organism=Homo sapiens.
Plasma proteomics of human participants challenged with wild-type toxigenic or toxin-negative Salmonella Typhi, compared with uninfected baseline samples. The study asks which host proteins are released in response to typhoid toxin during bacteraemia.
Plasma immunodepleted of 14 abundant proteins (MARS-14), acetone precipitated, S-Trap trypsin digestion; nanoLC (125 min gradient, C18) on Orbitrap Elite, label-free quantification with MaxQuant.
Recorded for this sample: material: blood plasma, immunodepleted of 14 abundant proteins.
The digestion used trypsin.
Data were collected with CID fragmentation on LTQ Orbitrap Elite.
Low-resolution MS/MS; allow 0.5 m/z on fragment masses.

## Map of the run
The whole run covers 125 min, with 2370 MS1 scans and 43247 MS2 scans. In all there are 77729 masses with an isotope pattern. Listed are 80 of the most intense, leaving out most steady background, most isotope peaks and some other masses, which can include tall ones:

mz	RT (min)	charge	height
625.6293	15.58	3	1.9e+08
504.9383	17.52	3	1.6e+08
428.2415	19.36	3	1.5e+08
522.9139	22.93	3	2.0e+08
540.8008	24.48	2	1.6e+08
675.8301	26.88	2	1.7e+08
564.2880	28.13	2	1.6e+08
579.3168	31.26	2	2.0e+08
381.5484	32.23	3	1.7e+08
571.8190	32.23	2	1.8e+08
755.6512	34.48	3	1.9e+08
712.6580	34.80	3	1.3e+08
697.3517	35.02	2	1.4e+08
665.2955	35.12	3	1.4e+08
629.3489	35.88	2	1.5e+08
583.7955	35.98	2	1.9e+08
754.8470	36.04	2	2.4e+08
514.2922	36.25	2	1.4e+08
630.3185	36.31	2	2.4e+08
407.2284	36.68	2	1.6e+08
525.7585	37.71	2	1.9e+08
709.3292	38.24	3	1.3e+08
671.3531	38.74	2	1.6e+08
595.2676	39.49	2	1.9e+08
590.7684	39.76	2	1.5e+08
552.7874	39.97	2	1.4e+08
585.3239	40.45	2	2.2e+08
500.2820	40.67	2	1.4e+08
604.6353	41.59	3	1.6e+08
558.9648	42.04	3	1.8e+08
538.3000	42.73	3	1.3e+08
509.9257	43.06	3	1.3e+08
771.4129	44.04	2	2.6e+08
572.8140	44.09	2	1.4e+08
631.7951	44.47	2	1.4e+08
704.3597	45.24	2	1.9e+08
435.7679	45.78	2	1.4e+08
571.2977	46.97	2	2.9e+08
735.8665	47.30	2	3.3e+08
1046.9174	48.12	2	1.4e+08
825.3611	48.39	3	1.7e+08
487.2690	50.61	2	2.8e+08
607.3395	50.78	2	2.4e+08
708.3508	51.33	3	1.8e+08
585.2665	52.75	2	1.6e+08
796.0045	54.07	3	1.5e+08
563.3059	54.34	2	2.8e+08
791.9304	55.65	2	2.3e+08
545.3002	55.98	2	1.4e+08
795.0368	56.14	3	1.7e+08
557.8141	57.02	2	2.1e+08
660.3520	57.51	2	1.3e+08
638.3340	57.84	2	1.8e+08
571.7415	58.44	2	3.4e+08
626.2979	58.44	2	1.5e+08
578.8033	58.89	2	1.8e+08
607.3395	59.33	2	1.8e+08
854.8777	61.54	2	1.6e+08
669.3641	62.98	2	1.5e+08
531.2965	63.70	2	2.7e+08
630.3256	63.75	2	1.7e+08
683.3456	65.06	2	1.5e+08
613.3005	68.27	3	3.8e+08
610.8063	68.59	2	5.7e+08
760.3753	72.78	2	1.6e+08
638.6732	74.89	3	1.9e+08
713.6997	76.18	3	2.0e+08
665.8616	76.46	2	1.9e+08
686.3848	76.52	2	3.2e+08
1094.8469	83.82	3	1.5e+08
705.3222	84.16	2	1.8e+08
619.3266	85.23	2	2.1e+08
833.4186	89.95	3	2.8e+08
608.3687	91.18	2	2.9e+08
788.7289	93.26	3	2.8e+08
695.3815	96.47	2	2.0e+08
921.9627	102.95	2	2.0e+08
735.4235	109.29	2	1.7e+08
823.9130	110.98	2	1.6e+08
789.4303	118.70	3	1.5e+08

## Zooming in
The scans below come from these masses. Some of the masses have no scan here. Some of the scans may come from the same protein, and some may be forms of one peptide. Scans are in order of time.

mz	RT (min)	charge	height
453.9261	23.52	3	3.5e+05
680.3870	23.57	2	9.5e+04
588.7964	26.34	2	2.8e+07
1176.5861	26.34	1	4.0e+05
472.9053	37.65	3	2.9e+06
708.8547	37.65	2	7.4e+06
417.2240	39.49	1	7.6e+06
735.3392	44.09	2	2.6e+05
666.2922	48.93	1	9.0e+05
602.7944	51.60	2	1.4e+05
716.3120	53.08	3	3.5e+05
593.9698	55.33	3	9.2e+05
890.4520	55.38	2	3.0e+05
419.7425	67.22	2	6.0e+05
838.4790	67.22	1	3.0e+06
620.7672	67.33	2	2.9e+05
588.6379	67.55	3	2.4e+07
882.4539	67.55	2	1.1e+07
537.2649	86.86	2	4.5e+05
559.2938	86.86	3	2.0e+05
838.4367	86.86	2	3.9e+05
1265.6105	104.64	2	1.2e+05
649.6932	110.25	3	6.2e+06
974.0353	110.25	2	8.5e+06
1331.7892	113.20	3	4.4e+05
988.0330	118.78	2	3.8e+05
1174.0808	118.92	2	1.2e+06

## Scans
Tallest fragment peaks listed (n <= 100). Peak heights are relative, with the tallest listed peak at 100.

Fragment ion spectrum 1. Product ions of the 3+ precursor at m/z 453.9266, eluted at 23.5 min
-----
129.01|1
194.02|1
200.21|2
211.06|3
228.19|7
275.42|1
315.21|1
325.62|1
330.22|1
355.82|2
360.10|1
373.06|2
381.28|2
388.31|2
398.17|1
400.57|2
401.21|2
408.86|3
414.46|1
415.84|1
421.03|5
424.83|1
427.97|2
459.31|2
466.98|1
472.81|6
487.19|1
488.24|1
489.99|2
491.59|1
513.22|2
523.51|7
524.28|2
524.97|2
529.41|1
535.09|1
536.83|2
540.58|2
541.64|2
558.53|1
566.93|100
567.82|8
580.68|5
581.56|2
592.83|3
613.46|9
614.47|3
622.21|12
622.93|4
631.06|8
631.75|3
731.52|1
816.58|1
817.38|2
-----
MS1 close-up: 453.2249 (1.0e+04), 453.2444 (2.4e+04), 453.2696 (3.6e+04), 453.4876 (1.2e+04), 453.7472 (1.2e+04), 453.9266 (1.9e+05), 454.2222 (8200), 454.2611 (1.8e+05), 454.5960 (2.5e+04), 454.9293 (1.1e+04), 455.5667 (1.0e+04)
What each peak is:
y3 +IQK	388.31
y7++	408.86
y8++ +K	472.81
y9++ +T	523.51
y10++ +S	566.93
y11++ +Q	631.06
b2 +VQ	228.19
b2-NH3	211.06
a6	613.46
y11-H2O++ or y11-NH3++	622.21
Ranking: {"VQSTKPSLMIQK": "confident, 99%"}
Protein: Apolipoprotein B-100 (APOB, P04114)

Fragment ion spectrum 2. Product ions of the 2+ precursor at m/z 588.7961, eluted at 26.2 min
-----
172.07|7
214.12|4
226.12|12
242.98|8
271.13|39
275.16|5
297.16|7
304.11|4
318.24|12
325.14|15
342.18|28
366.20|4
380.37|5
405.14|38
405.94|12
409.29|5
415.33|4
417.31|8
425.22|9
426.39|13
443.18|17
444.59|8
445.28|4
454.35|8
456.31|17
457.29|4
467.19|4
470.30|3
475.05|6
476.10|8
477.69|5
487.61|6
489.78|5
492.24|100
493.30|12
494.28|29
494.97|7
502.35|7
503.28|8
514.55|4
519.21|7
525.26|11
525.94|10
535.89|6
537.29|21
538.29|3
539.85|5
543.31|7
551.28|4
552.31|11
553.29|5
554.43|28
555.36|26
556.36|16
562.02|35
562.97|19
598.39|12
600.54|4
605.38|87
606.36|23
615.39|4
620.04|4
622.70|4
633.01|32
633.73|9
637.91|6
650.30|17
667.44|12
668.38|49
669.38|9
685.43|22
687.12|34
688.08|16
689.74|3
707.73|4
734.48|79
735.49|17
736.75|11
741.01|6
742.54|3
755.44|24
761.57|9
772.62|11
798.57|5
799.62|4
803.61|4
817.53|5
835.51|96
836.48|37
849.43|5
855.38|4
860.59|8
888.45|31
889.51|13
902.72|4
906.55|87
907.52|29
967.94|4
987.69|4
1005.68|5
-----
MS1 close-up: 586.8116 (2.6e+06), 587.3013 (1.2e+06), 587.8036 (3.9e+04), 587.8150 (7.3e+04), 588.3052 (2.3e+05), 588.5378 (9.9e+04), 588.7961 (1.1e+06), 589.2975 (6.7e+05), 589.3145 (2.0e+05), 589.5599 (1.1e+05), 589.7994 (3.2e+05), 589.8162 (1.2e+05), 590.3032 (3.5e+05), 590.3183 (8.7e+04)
What each peak is:
y2 +ER	304.11
y3 +T	405.14
y4 +S	492.24
y5 +I	605.38
y6 +E	734.48
y7 +T	835.51
y8 +A	906.55
y9++ +V	503.28
b2 +GN	172.07
b3 +V	271.13
b4 +A	342.18
b5 +T	443.18
b7 +EI	685.43
y7-H2O	817.53
b4-NH3	325.14
b5-H2O	425.22
b7-H2O	667.44
b7-NH3	668.38
b8-NH3	755.44
b9-H2O	855.38
y3 isotope	405.94
y4 isotope	493.30
y5 isotope	606.36
b7-NH3 isotope	669.38
y6 isotope	735.49
y7 isotope	836.48
y8 isotope	907.52
Ranking: {"GNVATEISTER": "confident, 99%"}
Protein: Apolipoprotein B-100 (APOB, P04114)

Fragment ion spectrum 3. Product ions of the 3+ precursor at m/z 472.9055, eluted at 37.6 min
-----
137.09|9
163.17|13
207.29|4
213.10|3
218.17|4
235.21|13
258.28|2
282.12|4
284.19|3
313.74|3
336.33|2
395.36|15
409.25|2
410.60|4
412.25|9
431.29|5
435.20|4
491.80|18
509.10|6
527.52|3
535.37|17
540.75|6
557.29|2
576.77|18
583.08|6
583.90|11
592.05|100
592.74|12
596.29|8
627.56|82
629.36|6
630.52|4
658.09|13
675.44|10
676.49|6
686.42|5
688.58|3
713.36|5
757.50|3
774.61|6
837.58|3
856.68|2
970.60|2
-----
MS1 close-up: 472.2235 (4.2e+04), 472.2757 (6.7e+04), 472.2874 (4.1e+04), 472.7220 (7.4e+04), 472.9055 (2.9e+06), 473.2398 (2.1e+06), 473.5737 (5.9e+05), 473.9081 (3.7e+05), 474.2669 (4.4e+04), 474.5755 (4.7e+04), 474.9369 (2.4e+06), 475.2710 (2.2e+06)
What each peak is:
y2 +HK	284.19
y5 +NNY	675.44
y6 +V	774.61
y8++ +HA	491.80
y9++ +S	535.37
y10++ +L	592.05
y10+++	395.36
y11++ +A	627.56
b2 +YA	235.21
b4 +LS	435.20
b8	856.68
b9 +N	970.60
y6-NH3	757.50
a2	207.29
Ranking: {"YALSHAVNNYHK": "confident, 99%"}
Protein: Apolipoprotein B-100 (APOB, P04114)

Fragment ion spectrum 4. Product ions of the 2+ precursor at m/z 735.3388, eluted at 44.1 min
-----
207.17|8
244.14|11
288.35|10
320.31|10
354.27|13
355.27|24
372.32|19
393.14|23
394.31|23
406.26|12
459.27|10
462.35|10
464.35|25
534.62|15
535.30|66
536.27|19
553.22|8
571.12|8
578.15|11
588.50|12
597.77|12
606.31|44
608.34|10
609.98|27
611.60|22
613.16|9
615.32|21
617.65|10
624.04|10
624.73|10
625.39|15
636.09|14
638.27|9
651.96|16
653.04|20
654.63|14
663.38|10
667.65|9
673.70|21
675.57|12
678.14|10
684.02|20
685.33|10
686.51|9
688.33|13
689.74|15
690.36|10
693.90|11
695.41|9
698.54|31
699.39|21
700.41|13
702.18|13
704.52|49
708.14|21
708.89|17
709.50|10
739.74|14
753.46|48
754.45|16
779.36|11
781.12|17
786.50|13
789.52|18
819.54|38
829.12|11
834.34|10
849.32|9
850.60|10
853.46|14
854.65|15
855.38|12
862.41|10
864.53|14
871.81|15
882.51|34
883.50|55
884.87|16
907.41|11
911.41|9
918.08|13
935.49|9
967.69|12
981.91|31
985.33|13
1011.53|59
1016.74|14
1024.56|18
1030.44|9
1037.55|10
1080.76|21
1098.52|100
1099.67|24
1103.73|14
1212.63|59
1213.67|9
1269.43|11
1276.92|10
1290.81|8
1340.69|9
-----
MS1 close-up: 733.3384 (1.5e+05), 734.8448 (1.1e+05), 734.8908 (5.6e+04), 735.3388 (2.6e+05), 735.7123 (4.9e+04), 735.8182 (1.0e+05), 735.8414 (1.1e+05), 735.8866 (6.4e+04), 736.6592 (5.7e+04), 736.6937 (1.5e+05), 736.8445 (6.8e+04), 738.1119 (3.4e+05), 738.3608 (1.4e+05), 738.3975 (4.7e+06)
What each peak is:
y3 +MSR	393.14
y4 +A	464.35
y5 +A	535.30
y6 +A	606.31
y7 +F	753.46
y8 +E	882.51
y9 +E	1011.53
y10 +S	1098.52
y11 +N	1212.63
y12 +K	1340.69
b3 +(+27.99)-TKN	372.32
b4 +S	459.27
b7 +EEF	864.53
b8 +A	935.49
b3-H2O	354.27
b3-NH3	355.27
y5 isotope	536.27
y7 isotope	754.45
y10 isotope	1099.67
y11 isotope	1213.67
Ranking: {"(+27.99)-TKNSEEFAAAMSR": "fairly confident, 85%"}
Protein: Apolipoprotein B-100 (APOB, P04114)

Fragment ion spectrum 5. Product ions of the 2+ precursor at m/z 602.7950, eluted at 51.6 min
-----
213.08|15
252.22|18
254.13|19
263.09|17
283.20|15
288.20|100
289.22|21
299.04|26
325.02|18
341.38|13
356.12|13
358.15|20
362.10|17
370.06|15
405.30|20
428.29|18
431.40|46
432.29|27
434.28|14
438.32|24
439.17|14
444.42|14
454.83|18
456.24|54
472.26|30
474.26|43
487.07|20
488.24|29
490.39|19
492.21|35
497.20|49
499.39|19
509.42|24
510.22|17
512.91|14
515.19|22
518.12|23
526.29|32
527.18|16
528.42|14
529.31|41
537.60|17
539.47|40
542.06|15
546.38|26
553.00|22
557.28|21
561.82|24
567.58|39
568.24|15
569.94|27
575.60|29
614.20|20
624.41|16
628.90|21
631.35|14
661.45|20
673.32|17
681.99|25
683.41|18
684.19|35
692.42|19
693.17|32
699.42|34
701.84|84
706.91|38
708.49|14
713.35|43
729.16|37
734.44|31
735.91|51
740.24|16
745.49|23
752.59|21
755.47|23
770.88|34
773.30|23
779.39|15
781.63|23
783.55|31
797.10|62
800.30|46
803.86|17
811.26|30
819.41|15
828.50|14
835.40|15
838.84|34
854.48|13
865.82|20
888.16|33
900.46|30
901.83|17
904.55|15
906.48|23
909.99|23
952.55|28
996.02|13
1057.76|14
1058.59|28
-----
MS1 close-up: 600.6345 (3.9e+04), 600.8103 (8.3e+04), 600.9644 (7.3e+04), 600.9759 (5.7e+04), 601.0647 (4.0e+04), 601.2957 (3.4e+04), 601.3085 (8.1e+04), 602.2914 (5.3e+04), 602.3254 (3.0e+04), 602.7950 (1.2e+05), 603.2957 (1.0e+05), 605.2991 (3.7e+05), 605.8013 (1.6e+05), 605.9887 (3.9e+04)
What each peak is:
y3 +TER	405.30
y4 +S	492.21
y6 +EI	734.44
y7 +T	835.40
y8 +A	906.48
b3 +(+27.99)-GNV	299.04
b4 +A	370.06
b7 +TEI	713.35
b8 +S	800.30
Ranking: {"(+27.99)-GNVATEISTER": "doubtful, 30%"}
Protein: Apolipoprotein B-100 (APOB, P04114), if the peptide is right

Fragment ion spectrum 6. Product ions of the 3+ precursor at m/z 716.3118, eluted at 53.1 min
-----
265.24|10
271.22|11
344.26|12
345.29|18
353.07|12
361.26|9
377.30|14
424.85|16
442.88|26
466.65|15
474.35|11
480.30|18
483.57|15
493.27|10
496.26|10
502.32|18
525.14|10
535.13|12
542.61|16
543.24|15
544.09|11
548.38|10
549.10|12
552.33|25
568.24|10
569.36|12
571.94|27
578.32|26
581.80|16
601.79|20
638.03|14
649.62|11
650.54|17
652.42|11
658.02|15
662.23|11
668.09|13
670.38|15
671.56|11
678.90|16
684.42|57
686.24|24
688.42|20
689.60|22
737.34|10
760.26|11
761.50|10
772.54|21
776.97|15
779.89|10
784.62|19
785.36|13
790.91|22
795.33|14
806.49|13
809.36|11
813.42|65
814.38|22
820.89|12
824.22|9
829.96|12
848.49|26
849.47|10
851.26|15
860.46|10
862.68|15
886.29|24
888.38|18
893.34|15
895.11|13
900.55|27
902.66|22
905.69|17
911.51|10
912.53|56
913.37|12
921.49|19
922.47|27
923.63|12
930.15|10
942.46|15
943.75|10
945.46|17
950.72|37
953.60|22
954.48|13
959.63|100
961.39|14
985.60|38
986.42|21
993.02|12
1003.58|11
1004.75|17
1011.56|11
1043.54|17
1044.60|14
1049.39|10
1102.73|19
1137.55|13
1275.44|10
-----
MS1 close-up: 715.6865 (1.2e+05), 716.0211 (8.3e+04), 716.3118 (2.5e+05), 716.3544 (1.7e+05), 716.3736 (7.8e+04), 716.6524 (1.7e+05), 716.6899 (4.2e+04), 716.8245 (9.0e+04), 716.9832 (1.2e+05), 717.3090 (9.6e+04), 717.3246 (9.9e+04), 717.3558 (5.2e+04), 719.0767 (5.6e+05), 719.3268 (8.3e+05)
What each peak is:
y3 +NT(-18.01)K	344.26
y5 +AY	578.32
y7 +LD	806.49
y8 +D	921.49
y9 +Q	1049.39
y11++ +YS	650.54
b3 +TQF	377.30
b7	848.49
b8 +Y	1011.56
b13++	785.36
b14++ +A	820.89
b15++ +Y	902.66
b16-H2O++ or y16-H2O++	950.72
y16++ or b16++	959.63
b7 isotope	849.47
Ranking: {"TQFNNNEYSQDLDAYNT(-18.01)K": "doubtful, 30%"}
Protein: Apolipoprotein B-100 (APOB, P04114), if the peptide is right

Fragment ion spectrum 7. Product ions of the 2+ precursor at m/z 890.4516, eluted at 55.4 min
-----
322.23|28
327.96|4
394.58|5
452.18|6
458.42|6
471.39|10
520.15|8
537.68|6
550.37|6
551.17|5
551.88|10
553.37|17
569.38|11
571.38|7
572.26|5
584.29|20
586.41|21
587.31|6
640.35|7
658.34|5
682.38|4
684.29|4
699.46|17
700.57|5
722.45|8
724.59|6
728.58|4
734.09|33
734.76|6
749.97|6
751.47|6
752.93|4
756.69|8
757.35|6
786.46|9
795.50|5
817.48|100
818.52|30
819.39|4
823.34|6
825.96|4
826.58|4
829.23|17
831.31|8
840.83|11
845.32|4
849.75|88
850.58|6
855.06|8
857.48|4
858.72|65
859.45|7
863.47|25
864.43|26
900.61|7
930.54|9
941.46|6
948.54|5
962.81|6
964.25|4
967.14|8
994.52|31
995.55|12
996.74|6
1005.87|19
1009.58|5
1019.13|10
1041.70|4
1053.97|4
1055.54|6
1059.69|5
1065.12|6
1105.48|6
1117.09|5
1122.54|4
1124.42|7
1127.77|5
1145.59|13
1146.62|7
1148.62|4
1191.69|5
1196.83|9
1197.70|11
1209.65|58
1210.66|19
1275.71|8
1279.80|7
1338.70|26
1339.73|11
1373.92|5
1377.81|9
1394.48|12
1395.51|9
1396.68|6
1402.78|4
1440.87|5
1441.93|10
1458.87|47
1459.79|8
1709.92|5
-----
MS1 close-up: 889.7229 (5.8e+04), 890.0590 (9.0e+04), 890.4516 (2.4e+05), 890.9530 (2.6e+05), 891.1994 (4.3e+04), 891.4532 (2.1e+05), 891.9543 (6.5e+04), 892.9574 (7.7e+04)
What each peak is:
y2 +FR	322.23
y4 +M(+15.99)D	584.29
y8	994.52
y9 +Q	1122.54
y10 +S	1209.65
y11 +E	1338.70
y12++ +K	734.09
y14++ +AL	825.96
b5	571.38
b6 +S	658.34
b7 +Q	786.46
b11	1196.83
b13 +M(+15.99)D	1458.87
y7-H2O	863.47
y7-NH3	864.43
y9-NH3	1105.48
y10-H2O	1191.69
b5-H2O	553.37
b6-H2O	640.35
b13-H2O	1440.87
y8 isotope	995.55
y10 isotope	1210.66
y11 isotope	1339.73
b13 isotope	1459.79
Ranking: {"EALKESQLPTVM(+15.99)DFR": "confident, 99%"}
Protein: Apolipoprotein B-100 (APOB, P04114)

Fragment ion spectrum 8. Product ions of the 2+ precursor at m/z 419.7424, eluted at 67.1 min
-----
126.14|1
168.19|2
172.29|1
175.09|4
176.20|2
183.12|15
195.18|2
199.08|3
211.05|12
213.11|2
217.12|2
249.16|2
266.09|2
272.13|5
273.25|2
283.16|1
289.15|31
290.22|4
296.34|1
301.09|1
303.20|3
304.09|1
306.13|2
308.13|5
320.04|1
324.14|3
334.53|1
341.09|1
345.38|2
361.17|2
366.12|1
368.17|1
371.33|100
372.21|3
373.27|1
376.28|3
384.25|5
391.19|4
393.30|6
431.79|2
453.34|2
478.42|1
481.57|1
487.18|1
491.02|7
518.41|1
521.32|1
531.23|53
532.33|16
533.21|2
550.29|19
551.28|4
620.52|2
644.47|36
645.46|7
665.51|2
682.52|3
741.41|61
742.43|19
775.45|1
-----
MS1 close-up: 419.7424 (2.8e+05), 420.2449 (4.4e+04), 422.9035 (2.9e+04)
What each peak is:
y1 +R	175.09
y2 +N	289.15
y4 +IE	531.23
y5 +L	644.47
y6 +P	741.41
y6++	371.33
b2 +PP	195.18
b3 +L	308.13
b5 +IE	550.29
y2-NH3	272.13
a4	393.30
b5 isotope	551.28
y5 isotope	645.46
y6 isotope	742.43
Ranking: {"PPLIENR": "confident, 98%"}
Protein: Apolipoprotein B-100 (APOB, P04114)

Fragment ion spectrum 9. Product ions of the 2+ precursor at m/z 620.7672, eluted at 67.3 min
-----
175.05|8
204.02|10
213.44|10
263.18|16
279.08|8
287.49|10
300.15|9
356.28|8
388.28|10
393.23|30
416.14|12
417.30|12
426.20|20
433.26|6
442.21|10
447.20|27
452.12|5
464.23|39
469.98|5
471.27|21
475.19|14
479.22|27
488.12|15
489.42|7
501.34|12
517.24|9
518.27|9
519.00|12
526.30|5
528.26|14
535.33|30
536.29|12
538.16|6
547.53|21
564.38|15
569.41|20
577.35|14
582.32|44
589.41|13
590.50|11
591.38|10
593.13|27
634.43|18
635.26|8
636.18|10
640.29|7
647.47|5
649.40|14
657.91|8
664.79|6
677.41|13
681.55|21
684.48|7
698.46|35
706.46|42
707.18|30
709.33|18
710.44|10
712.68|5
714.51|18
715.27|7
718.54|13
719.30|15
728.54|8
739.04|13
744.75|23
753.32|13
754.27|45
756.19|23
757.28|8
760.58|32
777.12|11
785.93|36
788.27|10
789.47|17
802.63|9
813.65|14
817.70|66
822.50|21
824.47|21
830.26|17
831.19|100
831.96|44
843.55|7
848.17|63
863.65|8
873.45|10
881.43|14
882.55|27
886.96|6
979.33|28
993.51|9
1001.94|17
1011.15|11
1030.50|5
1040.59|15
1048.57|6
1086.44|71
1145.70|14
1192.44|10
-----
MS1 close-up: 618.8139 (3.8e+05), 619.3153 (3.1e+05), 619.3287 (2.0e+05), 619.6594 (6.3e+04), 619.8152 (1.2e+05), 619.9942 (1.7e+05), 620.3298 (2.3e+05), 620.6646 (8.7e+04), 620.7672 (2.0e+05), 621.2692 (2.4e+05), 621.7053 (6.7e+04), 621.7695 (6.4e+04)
Relative to scan 4, this peptide measures about 229.14 Da lighter. Shared peaks include scan 4's y3, y4, y5, y7 and y8. Moved by the same mass: scan 4's b8 to 706.46 (b6 here).
What each peak is:
y1 +R	175.05
y3 +MS	393.23
y4 +A	464.23
y5 +A	535.33
y7 +FA	753.32
y8 +E	882.55
b4	488.12
b6 +FA	706.46
b8 +AA	848.17
b9 +M	979.33
y4-NH3	447.20
y5-H2O	517.24
y5-NH3	518.27
y9-H2O	993.51
b4-H2O	469.98
b4-NH3	471.27
b8-H2O	830.26
b10-H2O	1048.57
y5 isotope	536.29
Ranking: {"(+27.99)-NSEEFAAAMSR": "leaning, 80%", "NS(+27.99)EEFAAAMSR": "doubtful, 5%"}
The peaks do not settle the modification site.
Protein: Apolipoprotein B-100 (APOB, P04114)

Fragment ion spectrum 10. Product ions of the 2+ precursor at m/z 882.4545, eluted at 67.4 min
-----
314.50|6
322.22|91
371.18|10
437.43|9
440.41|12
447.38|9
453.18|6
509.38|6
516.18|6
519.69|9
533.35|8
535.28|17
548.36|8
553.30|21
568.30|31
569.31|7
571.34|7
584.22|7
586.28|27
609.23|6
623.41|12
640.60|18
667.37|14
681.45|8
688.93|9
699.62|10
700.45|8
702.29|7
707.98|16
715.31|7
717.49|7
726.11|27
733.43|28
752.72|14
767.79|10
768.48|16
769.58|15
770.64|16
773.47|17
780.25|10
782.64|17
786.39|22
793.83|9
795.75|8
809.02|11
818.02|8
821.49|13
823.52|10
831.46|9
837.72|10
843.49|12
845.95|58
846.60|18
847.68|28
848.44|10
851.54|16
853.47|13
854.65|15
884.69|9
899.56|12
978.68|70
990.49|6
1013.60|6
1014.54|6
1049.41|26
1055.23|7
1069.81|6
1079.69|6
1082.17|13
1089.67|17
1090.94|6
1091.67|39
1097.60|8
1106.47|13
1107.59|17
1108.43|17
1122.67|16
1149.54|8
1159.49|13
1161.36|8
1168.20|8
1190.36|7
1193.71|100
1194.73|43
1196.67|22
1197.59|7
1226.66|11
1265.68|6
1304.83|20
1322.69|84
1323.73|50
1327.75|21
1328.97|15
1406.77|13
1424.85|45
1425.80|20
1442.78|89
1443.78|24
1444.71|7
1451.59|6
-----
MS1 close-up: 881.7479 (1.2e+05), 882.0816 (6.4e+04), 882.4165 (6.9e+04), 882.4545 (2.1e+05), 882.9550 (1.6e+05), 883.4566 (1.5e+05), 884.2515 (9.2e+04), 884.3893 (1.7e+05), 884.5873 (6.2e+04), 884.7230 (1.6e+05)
Against scan 7, the neutral mass is about 15.99 Da lighter. Shared peaks include that scan's b5, b7, b11 and y2. Shifted by that mass: that scan's b13 to 1442.78, y4 to 568.30, y8 to 978.68, y9 to 1106.47, y10 to 1193.71.
What each peak is:
y2 +FR	322.22
y4 +MD	568.30
y5 +V	667.37
y8 +LPT	978.68
y9 +Q	1106.47
y10 +S	1193.71
y11 +E	1322.69
y12++ +K	726.11
y13++ +L	782.64
y14++ +A	818.02
b5	571.34
b7 +SQ	786.39
b8 +L	899.56
b10 +PT	1097.60
b11 +V	1196.67
b12 +M	1327.75
b13 +D	1442.78
b5-H2O	553.30
b10-H2O	1079.69
b13-H2O	1424.85
y6 or b7-H2O	768.48
y4 isotope	569.31
y10 isotope	1194.73
b11 isotope	1197.59
y11 isotope	1323.73
b13-H2O isotope	1425.80
b13 isotope	1443.78
Ranking: {"EALKESQLPTVMDFR": "confident, 99%"}
Protein: Apolipoprotein B-100 (APOB, P04114)

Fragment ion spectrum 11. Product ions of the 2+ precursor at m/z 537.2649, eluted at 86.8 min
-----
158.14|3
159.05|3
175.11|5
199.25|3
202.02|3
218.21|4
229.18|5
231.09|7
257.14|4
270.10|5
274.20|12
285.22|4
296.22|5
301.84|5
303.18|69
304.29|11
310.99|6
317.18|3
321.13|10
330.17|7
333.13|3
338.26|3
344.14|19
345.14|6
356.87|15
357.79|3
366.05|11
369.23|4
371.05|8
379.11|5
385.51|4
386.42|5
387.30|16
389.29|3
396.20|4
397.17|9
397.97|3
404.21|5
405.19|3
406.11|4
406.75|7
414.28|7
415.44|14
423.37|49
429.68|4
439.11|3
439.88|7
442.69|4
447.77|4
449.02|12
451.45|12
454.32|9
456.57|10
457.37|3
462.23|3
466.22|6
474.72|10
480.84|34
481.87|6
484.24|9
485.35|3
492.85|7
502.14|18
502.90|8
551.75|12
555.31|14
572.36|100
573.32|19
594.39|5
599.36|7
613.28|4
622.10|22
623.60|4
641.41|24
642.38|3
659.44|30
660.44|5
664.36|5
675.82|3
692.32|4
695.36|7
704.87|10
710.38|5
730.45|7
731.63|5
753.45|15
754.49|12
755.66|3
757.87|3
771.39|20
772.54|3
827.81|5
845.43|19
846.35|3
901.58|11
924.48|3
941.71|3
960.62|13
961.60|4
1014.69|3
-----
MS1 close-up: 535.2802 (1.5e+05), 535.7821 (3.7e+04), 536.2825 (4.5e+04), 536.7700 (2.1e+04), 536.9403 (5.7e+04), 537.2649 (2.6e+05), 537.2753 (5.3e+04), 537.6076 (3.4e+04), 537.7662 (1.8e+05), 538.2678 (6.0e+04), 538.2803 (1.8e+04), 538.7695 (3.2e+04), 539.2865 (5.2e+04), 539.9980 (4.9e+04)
What each peak is:
y1 +R	175.11
y2 +K	303.18
y5 +PGD	572.36
y6 +S	659.44
y7 +A	730.45
y7++	366.05
y8 +D	845.43
y8++	423.37
y9 +D	960.62
y9++	480.84
b2 +LD	229.18
b3 +D	344.14
b4 +A	415.44
b5 +S	502.14
b6 +P	599.36
b8 +GD	771.39
y1-NH3	158.14
y2-H2O	285.22
y5-NH3	555.31
y6-H2O	641.41
b4-H2O	397.17
b5-H2O	484.24
b8-H2O	753.45
a4	387.30
b5-H2O isotope	485.35
y5 isotope	573.32
y6 isotope	660.44
b8 isotope	772.54
y8 isotope	846.35
y9 isotope	961.60
Ranking: {"LDDASPGDKR": "confident, 99%"}
Protein: Apolipoprotein B-100 (APOB, P04114)

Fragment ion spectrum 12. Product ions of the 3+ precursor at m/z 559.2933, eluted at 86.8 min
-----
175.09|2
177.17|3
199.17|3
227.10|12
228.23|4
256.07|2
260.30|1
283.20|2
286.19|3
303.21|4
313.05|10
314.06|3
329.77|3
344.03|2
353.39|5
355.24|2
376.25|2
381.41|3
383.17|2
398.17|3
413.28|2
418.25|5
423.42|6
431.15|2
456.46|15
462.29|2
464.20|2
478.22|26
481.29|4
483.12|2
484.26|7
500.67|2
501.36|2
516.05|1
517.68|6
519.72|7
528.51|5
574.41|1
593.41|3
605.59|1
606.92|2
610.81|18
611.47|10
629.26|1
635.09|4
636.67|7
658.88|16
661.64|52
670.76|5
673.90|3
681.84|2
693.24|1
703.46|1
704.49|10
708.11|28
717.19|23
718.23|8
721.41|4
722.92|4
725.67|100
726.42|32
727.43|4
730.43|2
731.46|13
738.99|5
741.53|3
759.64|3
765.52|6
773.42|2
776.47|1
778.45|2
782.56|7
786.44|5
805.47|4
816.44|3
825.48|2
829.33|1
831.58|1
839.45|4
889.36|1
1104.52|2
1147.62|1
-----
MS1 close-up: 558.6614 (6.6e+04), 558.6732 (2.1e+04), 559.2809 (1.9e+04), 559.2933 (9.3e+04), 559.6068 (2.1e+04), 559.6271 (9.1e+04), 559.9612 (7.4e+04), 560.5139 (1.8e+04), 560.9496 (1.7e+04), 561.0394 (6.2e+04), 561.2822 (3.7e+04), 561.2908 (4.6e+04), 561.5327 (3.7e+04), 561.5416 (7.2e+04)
What each peak is:
y2 +KR	303.21
y3 +D	418.25
y8++	423.42
y11++ +FLD	610.81
y12++ +T	661.64
y13++ +Q	725.67
b2 +LL	227.10
b4 +QT	456.46
y2-NH3	286.19
a2	199.17
y13-H2O+++ or y13-NH3+++	478.22
Ranking: {"LLQTFLDDASPGDKR": "confident, 99%"}
Protein: Apolipoprotein B-100 (APOB, P04114)

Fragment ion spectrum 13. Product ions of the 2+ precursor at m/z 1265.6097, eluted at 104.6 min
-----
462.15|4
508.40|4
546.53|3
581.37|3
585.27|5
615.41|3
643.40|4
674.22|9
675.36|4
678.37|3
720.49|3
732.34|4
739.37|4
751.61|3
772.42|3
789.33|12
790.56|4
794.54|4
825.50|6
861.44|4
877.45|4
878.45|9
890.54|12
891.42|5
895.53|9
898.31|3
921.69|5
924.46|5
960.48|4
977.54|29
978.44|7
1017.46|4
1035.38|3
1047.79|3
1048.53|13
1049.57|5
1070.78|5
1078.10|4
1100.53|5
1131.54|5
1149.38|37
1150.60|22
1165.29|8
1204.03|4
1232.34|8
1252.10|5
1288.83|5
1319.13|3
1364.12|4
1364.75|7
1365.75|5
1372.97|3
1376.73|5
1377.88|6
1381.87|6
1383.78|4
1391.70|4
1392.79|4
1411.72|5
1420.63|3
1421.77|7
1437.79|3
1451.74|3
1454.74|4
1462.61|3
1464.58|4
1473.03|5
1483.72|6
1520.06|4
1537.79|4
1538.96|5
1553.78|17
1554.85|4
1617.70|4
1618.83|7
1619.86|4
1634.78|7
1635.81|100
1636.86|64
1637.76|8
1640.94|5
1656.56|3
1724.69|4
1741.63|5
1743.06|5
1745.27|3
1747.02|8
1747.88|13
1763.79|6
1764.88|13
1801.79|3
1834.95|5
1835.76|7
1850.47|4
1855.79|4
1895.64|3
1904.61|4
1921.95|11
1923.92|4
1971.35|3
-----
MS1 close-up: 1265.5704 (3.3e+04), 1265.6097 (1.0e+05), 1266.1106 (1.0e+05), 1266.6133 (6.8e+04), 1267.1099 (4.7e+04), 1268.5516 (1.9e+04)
What each peak is:
y6	675.36
y7 +N	789.33
y8 +T	890.54
y9 +S	977.54
y10 +A	1048.53
y11 +T	1149.38
y13 +EI	1391.70
y15 +PF	1635.81
y16 +Q	1763.79
y17 +A	1834.95
y18 +S	1921.95
b8	895.53
b14	1553.78
b15 +S	1640.94
y7-NH3	772.42
y9-NH3	960.48
y11-H2O	1131.54
y15-NH3	1618.83
b6-H2O	678.37
b8-H2O	877.45
b8-NH3	878.45
b12-NH3	1364.75
a5	581.37
a7	739.37
a13	1454.74
y8 isotope	891.42
y9 isotope	978.44
y10 isotope	1049.57
b12-NH3 isotope	1365.75
b14 isotope	1554.85
y15-NH3 isotope	1619.86
y15 isotope	1636.86
y17 isotope	1835.76
Ranking: {"NSLFFSAQPFEITASTNNEGN(+0.98)LK": "tentative, 50%", "NSLFFSAQPFEITASTNN(+0.98)EGNLK": "doubtful, 35%", "NSLFFSAQPFEITASTN(+0.98)NEGNLK": "doubtful, 5%"}
The peaks do not settle the modification site.
Protein: Apolipoprotein B-100 (APOB, P04114)

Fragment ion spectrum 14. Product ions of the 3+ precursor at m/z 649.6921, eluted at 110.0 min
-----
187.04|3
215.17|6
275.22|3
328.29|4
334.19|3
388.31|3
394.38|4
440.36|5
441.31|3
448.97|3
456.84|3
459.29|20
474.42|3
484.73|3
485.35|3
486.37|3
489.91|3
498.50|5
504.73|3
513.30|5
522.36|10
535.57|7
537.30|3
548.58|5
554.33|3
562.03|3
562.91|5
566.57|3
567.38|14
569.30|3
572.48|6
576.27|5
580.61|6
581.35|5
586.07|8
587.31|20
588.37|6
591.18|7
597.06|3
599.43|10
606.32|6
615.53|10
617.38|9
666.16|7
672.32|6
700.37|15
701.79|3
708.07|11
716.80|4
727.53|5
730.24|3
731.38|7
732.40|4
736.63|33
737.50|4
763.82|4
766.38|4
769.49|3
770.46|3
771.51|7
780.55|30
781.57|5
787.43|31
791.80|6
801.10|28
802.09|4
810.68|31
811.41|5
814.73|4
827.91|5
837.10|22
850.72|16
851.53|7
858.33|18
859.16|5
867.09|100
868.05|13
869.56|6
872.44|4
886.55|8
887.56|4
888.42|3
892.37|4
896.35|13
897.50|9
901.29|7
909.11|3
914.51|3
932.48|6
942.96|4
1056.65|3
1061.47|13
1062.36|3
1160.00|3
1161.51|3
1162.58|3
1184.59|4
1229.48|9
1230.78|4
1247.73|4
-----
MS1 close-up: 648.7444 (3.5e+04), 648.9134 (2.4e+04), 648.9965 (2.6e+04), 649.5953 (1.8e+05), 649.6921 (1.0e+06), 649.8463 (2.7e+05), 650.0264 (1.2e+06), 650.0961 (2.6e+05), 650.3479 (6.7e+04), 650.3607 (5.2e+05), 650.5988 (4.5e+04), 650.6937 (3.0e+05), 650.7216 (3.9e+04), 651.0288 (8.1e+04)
What each peak is:
y2 +QK	275.22
y3 +L	388.31
y4 +A	459.29
y5 +Q	587.31
y6 +L	700.37
y7 +S	787.43
y8 +V	886.55
y10 +FE	1162.58
y13++ +MPA	731.38
y15++ +GT	810.68
y16++ +L	867.09
b2 +TI	215.17
b3 +L	328.29
b9	932.48
b10 +E	1061.47
b12 +VS	1247.73
b15++ +LQA	780.55
b16++ +L	837.10
y5-H2O	569.30
b10-H2O++	522.36
b12-H2O++	615.53
b6 or y11++	617.38
y5 isotope	588.37
y8 isotope	887.56
b10 isotope	1062.36
Ranking: {"TILGTMPAFEVSLQALQK": "confident, 99%"}
Protein: Apolipoprotein B-100 (APOB, P04114)

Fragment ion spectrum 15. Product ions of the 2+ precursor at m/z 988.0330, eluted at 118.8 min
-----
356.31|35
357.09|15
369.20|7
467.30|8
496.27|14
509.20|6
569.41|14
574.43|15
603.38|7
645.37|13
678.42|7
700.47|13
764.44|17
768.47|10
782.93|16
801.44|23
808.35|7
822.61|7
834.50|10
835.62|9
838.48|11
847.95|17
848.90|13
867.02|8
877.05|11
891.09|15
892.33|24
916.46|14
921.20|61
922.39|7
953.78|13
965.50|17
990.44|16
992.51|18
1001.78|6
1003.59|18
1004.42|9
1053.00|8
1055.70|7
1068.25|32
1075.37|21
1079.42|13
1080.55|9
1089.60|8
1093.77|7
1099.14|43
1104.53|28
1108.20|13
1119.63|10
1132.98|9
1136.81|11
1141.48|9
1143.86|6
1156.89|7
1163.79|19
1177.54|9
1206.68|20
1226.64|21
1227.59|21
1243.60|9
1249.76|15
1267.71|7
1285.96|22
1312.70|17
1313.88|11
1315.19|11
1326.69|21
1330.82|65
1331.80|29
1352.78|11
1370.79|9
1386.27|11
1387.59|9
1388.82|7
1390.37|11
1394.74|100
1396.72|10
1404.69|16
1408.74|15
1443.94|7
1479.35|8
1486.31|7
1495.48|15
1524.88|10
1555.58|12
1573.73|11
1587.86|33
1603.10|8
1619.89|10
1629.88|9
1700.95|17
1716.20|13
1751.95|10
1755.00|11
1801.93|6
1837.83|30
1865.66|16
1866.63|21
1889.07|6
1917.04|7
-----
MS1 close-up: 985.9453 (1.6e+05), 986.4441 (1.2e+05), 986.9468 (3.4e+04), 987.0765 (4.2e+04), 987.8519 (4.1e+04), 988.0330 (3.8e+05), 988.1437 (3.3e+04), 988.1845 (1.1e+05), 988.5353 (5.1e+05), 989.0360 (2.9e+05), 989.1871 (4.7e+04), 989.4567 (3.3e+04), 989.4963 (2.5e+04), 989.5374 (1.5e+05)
What each peak is:
y6	700.47
y12	1330.82
y15 +GTM	1619.89
y16++ +L	867.02
b3 +(+27.99)-TIL	356.31
b6 +GTM	645.37
b10	1089.60
b15	1587.86
b16 +L	1700.95
y5-H2O	569.41
y12-H2O	1312.70
y13-H2O	1443.94
b5-H2O	496.27
b13-H2O	1370.79
y12-H2O isotope	1313.88
y12 isotope	1331.80
Ranking: {"(+27.99)-TILGTMPAFEVSLQALQK": "tentative, 40%"}
Protein: Apolipoprotein B-100 (APOB, P04114), if the peptide is right

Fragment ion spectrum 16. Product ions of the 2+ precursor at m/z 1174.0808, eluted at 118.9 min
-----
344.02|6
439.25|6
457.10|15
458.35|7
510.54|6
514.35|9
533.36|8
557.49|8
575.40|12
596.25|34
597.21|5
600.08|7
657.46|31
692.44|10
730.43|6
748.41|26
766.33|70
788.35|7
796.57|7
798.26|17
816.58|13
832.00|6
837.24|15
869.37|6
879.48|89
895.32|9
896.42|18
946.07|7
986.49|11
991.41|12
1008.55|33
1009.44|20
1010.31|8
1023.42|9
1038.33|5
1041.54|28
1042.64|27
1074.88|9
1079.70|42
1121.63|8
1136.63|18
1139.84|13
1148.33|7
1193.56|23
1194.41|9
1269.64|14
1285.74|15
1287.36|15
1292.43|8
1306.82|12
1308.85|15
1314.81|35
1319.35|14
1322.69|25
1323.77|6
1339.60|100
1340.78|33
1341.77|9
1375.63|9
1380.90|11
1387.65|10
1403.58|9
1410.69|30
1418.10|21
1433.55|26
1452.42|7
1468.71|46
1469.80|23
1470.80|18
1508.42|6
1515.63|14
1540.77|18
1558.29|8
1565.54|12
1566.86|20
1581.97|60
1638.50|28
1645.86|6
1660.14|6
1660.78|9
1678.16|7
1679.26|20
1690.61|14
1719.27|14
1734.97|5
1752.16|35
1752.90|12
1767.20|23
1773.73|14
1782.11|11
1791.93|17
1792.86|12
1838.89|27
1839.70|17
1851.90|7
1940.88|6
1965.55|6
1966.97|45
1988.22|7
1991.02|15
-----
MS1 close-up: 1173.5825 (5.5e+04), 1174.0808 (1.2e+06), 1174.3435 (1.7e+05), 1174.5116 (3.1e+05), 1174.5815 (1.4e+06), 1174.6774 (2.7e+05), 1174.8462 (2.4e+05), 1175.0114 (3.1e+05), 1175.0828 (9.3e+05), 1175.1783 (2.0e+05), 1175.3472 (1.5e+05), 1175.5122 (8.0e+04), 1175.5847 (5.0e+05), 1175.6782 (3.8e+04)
What each peak is:
y6	596.25
y8 +GL	766.33
y9 +L	879.48
y10 +E	1008.55
y11 +A	1079.70
y12 +N	1193.56
y13 +L	1306.82
y17	1791.93
y17++	896.42
y18++ +V	946.07
b3 +C(+39.99)SL	344.02
b4 +L	457.10
b7 +VLE	798.26
b9 +NE	1041.54
b12 +LNA	1339.60
b13 +E	1468.71
b14 +L	1581.97
b17 +GLS	1838.89
b19 +GA	1966.97
y8-H2O	748.41
y10-NH3	991.41
y16-H2O	1660.78
b4-H2O	439.25
b9-H2O	1023.42
b10-H2O	1136.63
b12-NH3	1322.69
b16-NH3	1734.97
y10 isotope	1009.44
y12 isotope	1194.41
b12-NH3 isotope	1323.77
b12 isotope	1340.78
b13 isotope	1469.80
y17 isotope	1792.86
b17 isotope	1839.70
Ranking: {"C(+39.99)SLLVLENELNAELGLSGASM(+15.99)K": "leaning, 70%"}
Protein: Apolipoprotein B-100 (APOB, P04114), if the peptide is right

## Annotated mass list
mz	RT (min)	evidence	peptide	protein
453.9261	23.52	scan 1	VQSTKPSLMIQK	APOB
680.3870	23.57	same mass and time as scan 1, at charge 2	VQSTKPSLMIQK	APOB
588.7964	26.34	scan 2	GNVATEISTER	APOB
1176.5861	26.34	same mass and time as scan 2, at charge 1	GNVATEISTER	APOB
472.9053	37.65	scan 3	YALSHAVNNYHK	APOB
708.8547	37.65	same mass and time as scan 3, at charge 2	YALSHAVNNYHK	APOB
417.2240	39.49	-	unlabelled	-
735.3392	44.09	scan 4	(+27.99)-TKNSEEFAAAMSR	APOB
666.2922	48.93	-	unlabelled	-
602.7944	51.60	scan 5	(+27.99)-GNVATEISTER (only a guess)	APOB, if the peptide is right
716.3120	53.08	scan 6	TQFNNNEYSQDLDAYNT(-18.01)K (only a guess)	APOB, if the peptide is right
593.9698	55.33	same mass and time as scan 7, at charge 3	EALKESQLPTVM(+15.99)DFR	APOB
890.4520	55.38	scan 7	EALKESQLPTVM(+15.99)DFR	APOB
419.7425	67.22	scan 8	PPLIENR	APOB
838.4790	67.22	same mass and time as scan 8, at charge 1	PPLIENR	APOB
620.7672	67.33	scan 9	(+27.99)-NSEEFAAAMSR (site uncertain)	APOB
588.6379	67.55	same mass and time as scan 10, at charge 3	EALKESQLPTVMDFR	APOB
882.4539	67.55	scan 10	EALKESQLPTVMDFR	APOB
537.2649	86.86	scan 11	LDDASPGDKR	APOB
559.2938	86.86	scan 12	LLQTFLDDASPGDKR	APOB
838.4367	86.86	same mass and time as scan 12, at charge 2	LLQTFLDDASPGDKR	APOB
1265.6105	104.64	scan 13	NSLFFSAQPFEITASTNNEGN(+0.98)LK (site uncertain)	APOB
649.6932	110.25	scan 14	TILGTMPAFEVSLQALQK	APOB
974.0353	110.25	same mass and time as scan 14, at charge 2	TILGTMPAFEVSLQALQK	APOB
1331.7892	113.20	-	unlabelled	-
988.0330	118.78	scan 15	(+27.99)-TILGTMPAFEVSLQALQK (only a guess)	APOB, if the peptide is right
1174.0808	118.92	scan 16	C(+39.99)SLLVLENELNAELGLSGASM(+15.99)K (uncertain)	APOB, if the peptide is right

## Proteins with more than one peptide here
- Scans 1, 2, 3, 4, 7, 8, 9, 10, 11, 12, 13 and 14: 11 peptides of Apolipoprotein B-100 (APOB, P04114). These scans cover residues 116-128, 197-207, 443-454, 514-525, 544-558, 617-631, 954-960, 2592-2609 and 3035-3057 of its 4563 residues. Scans 5, 6, 15 and 16 may belong here too.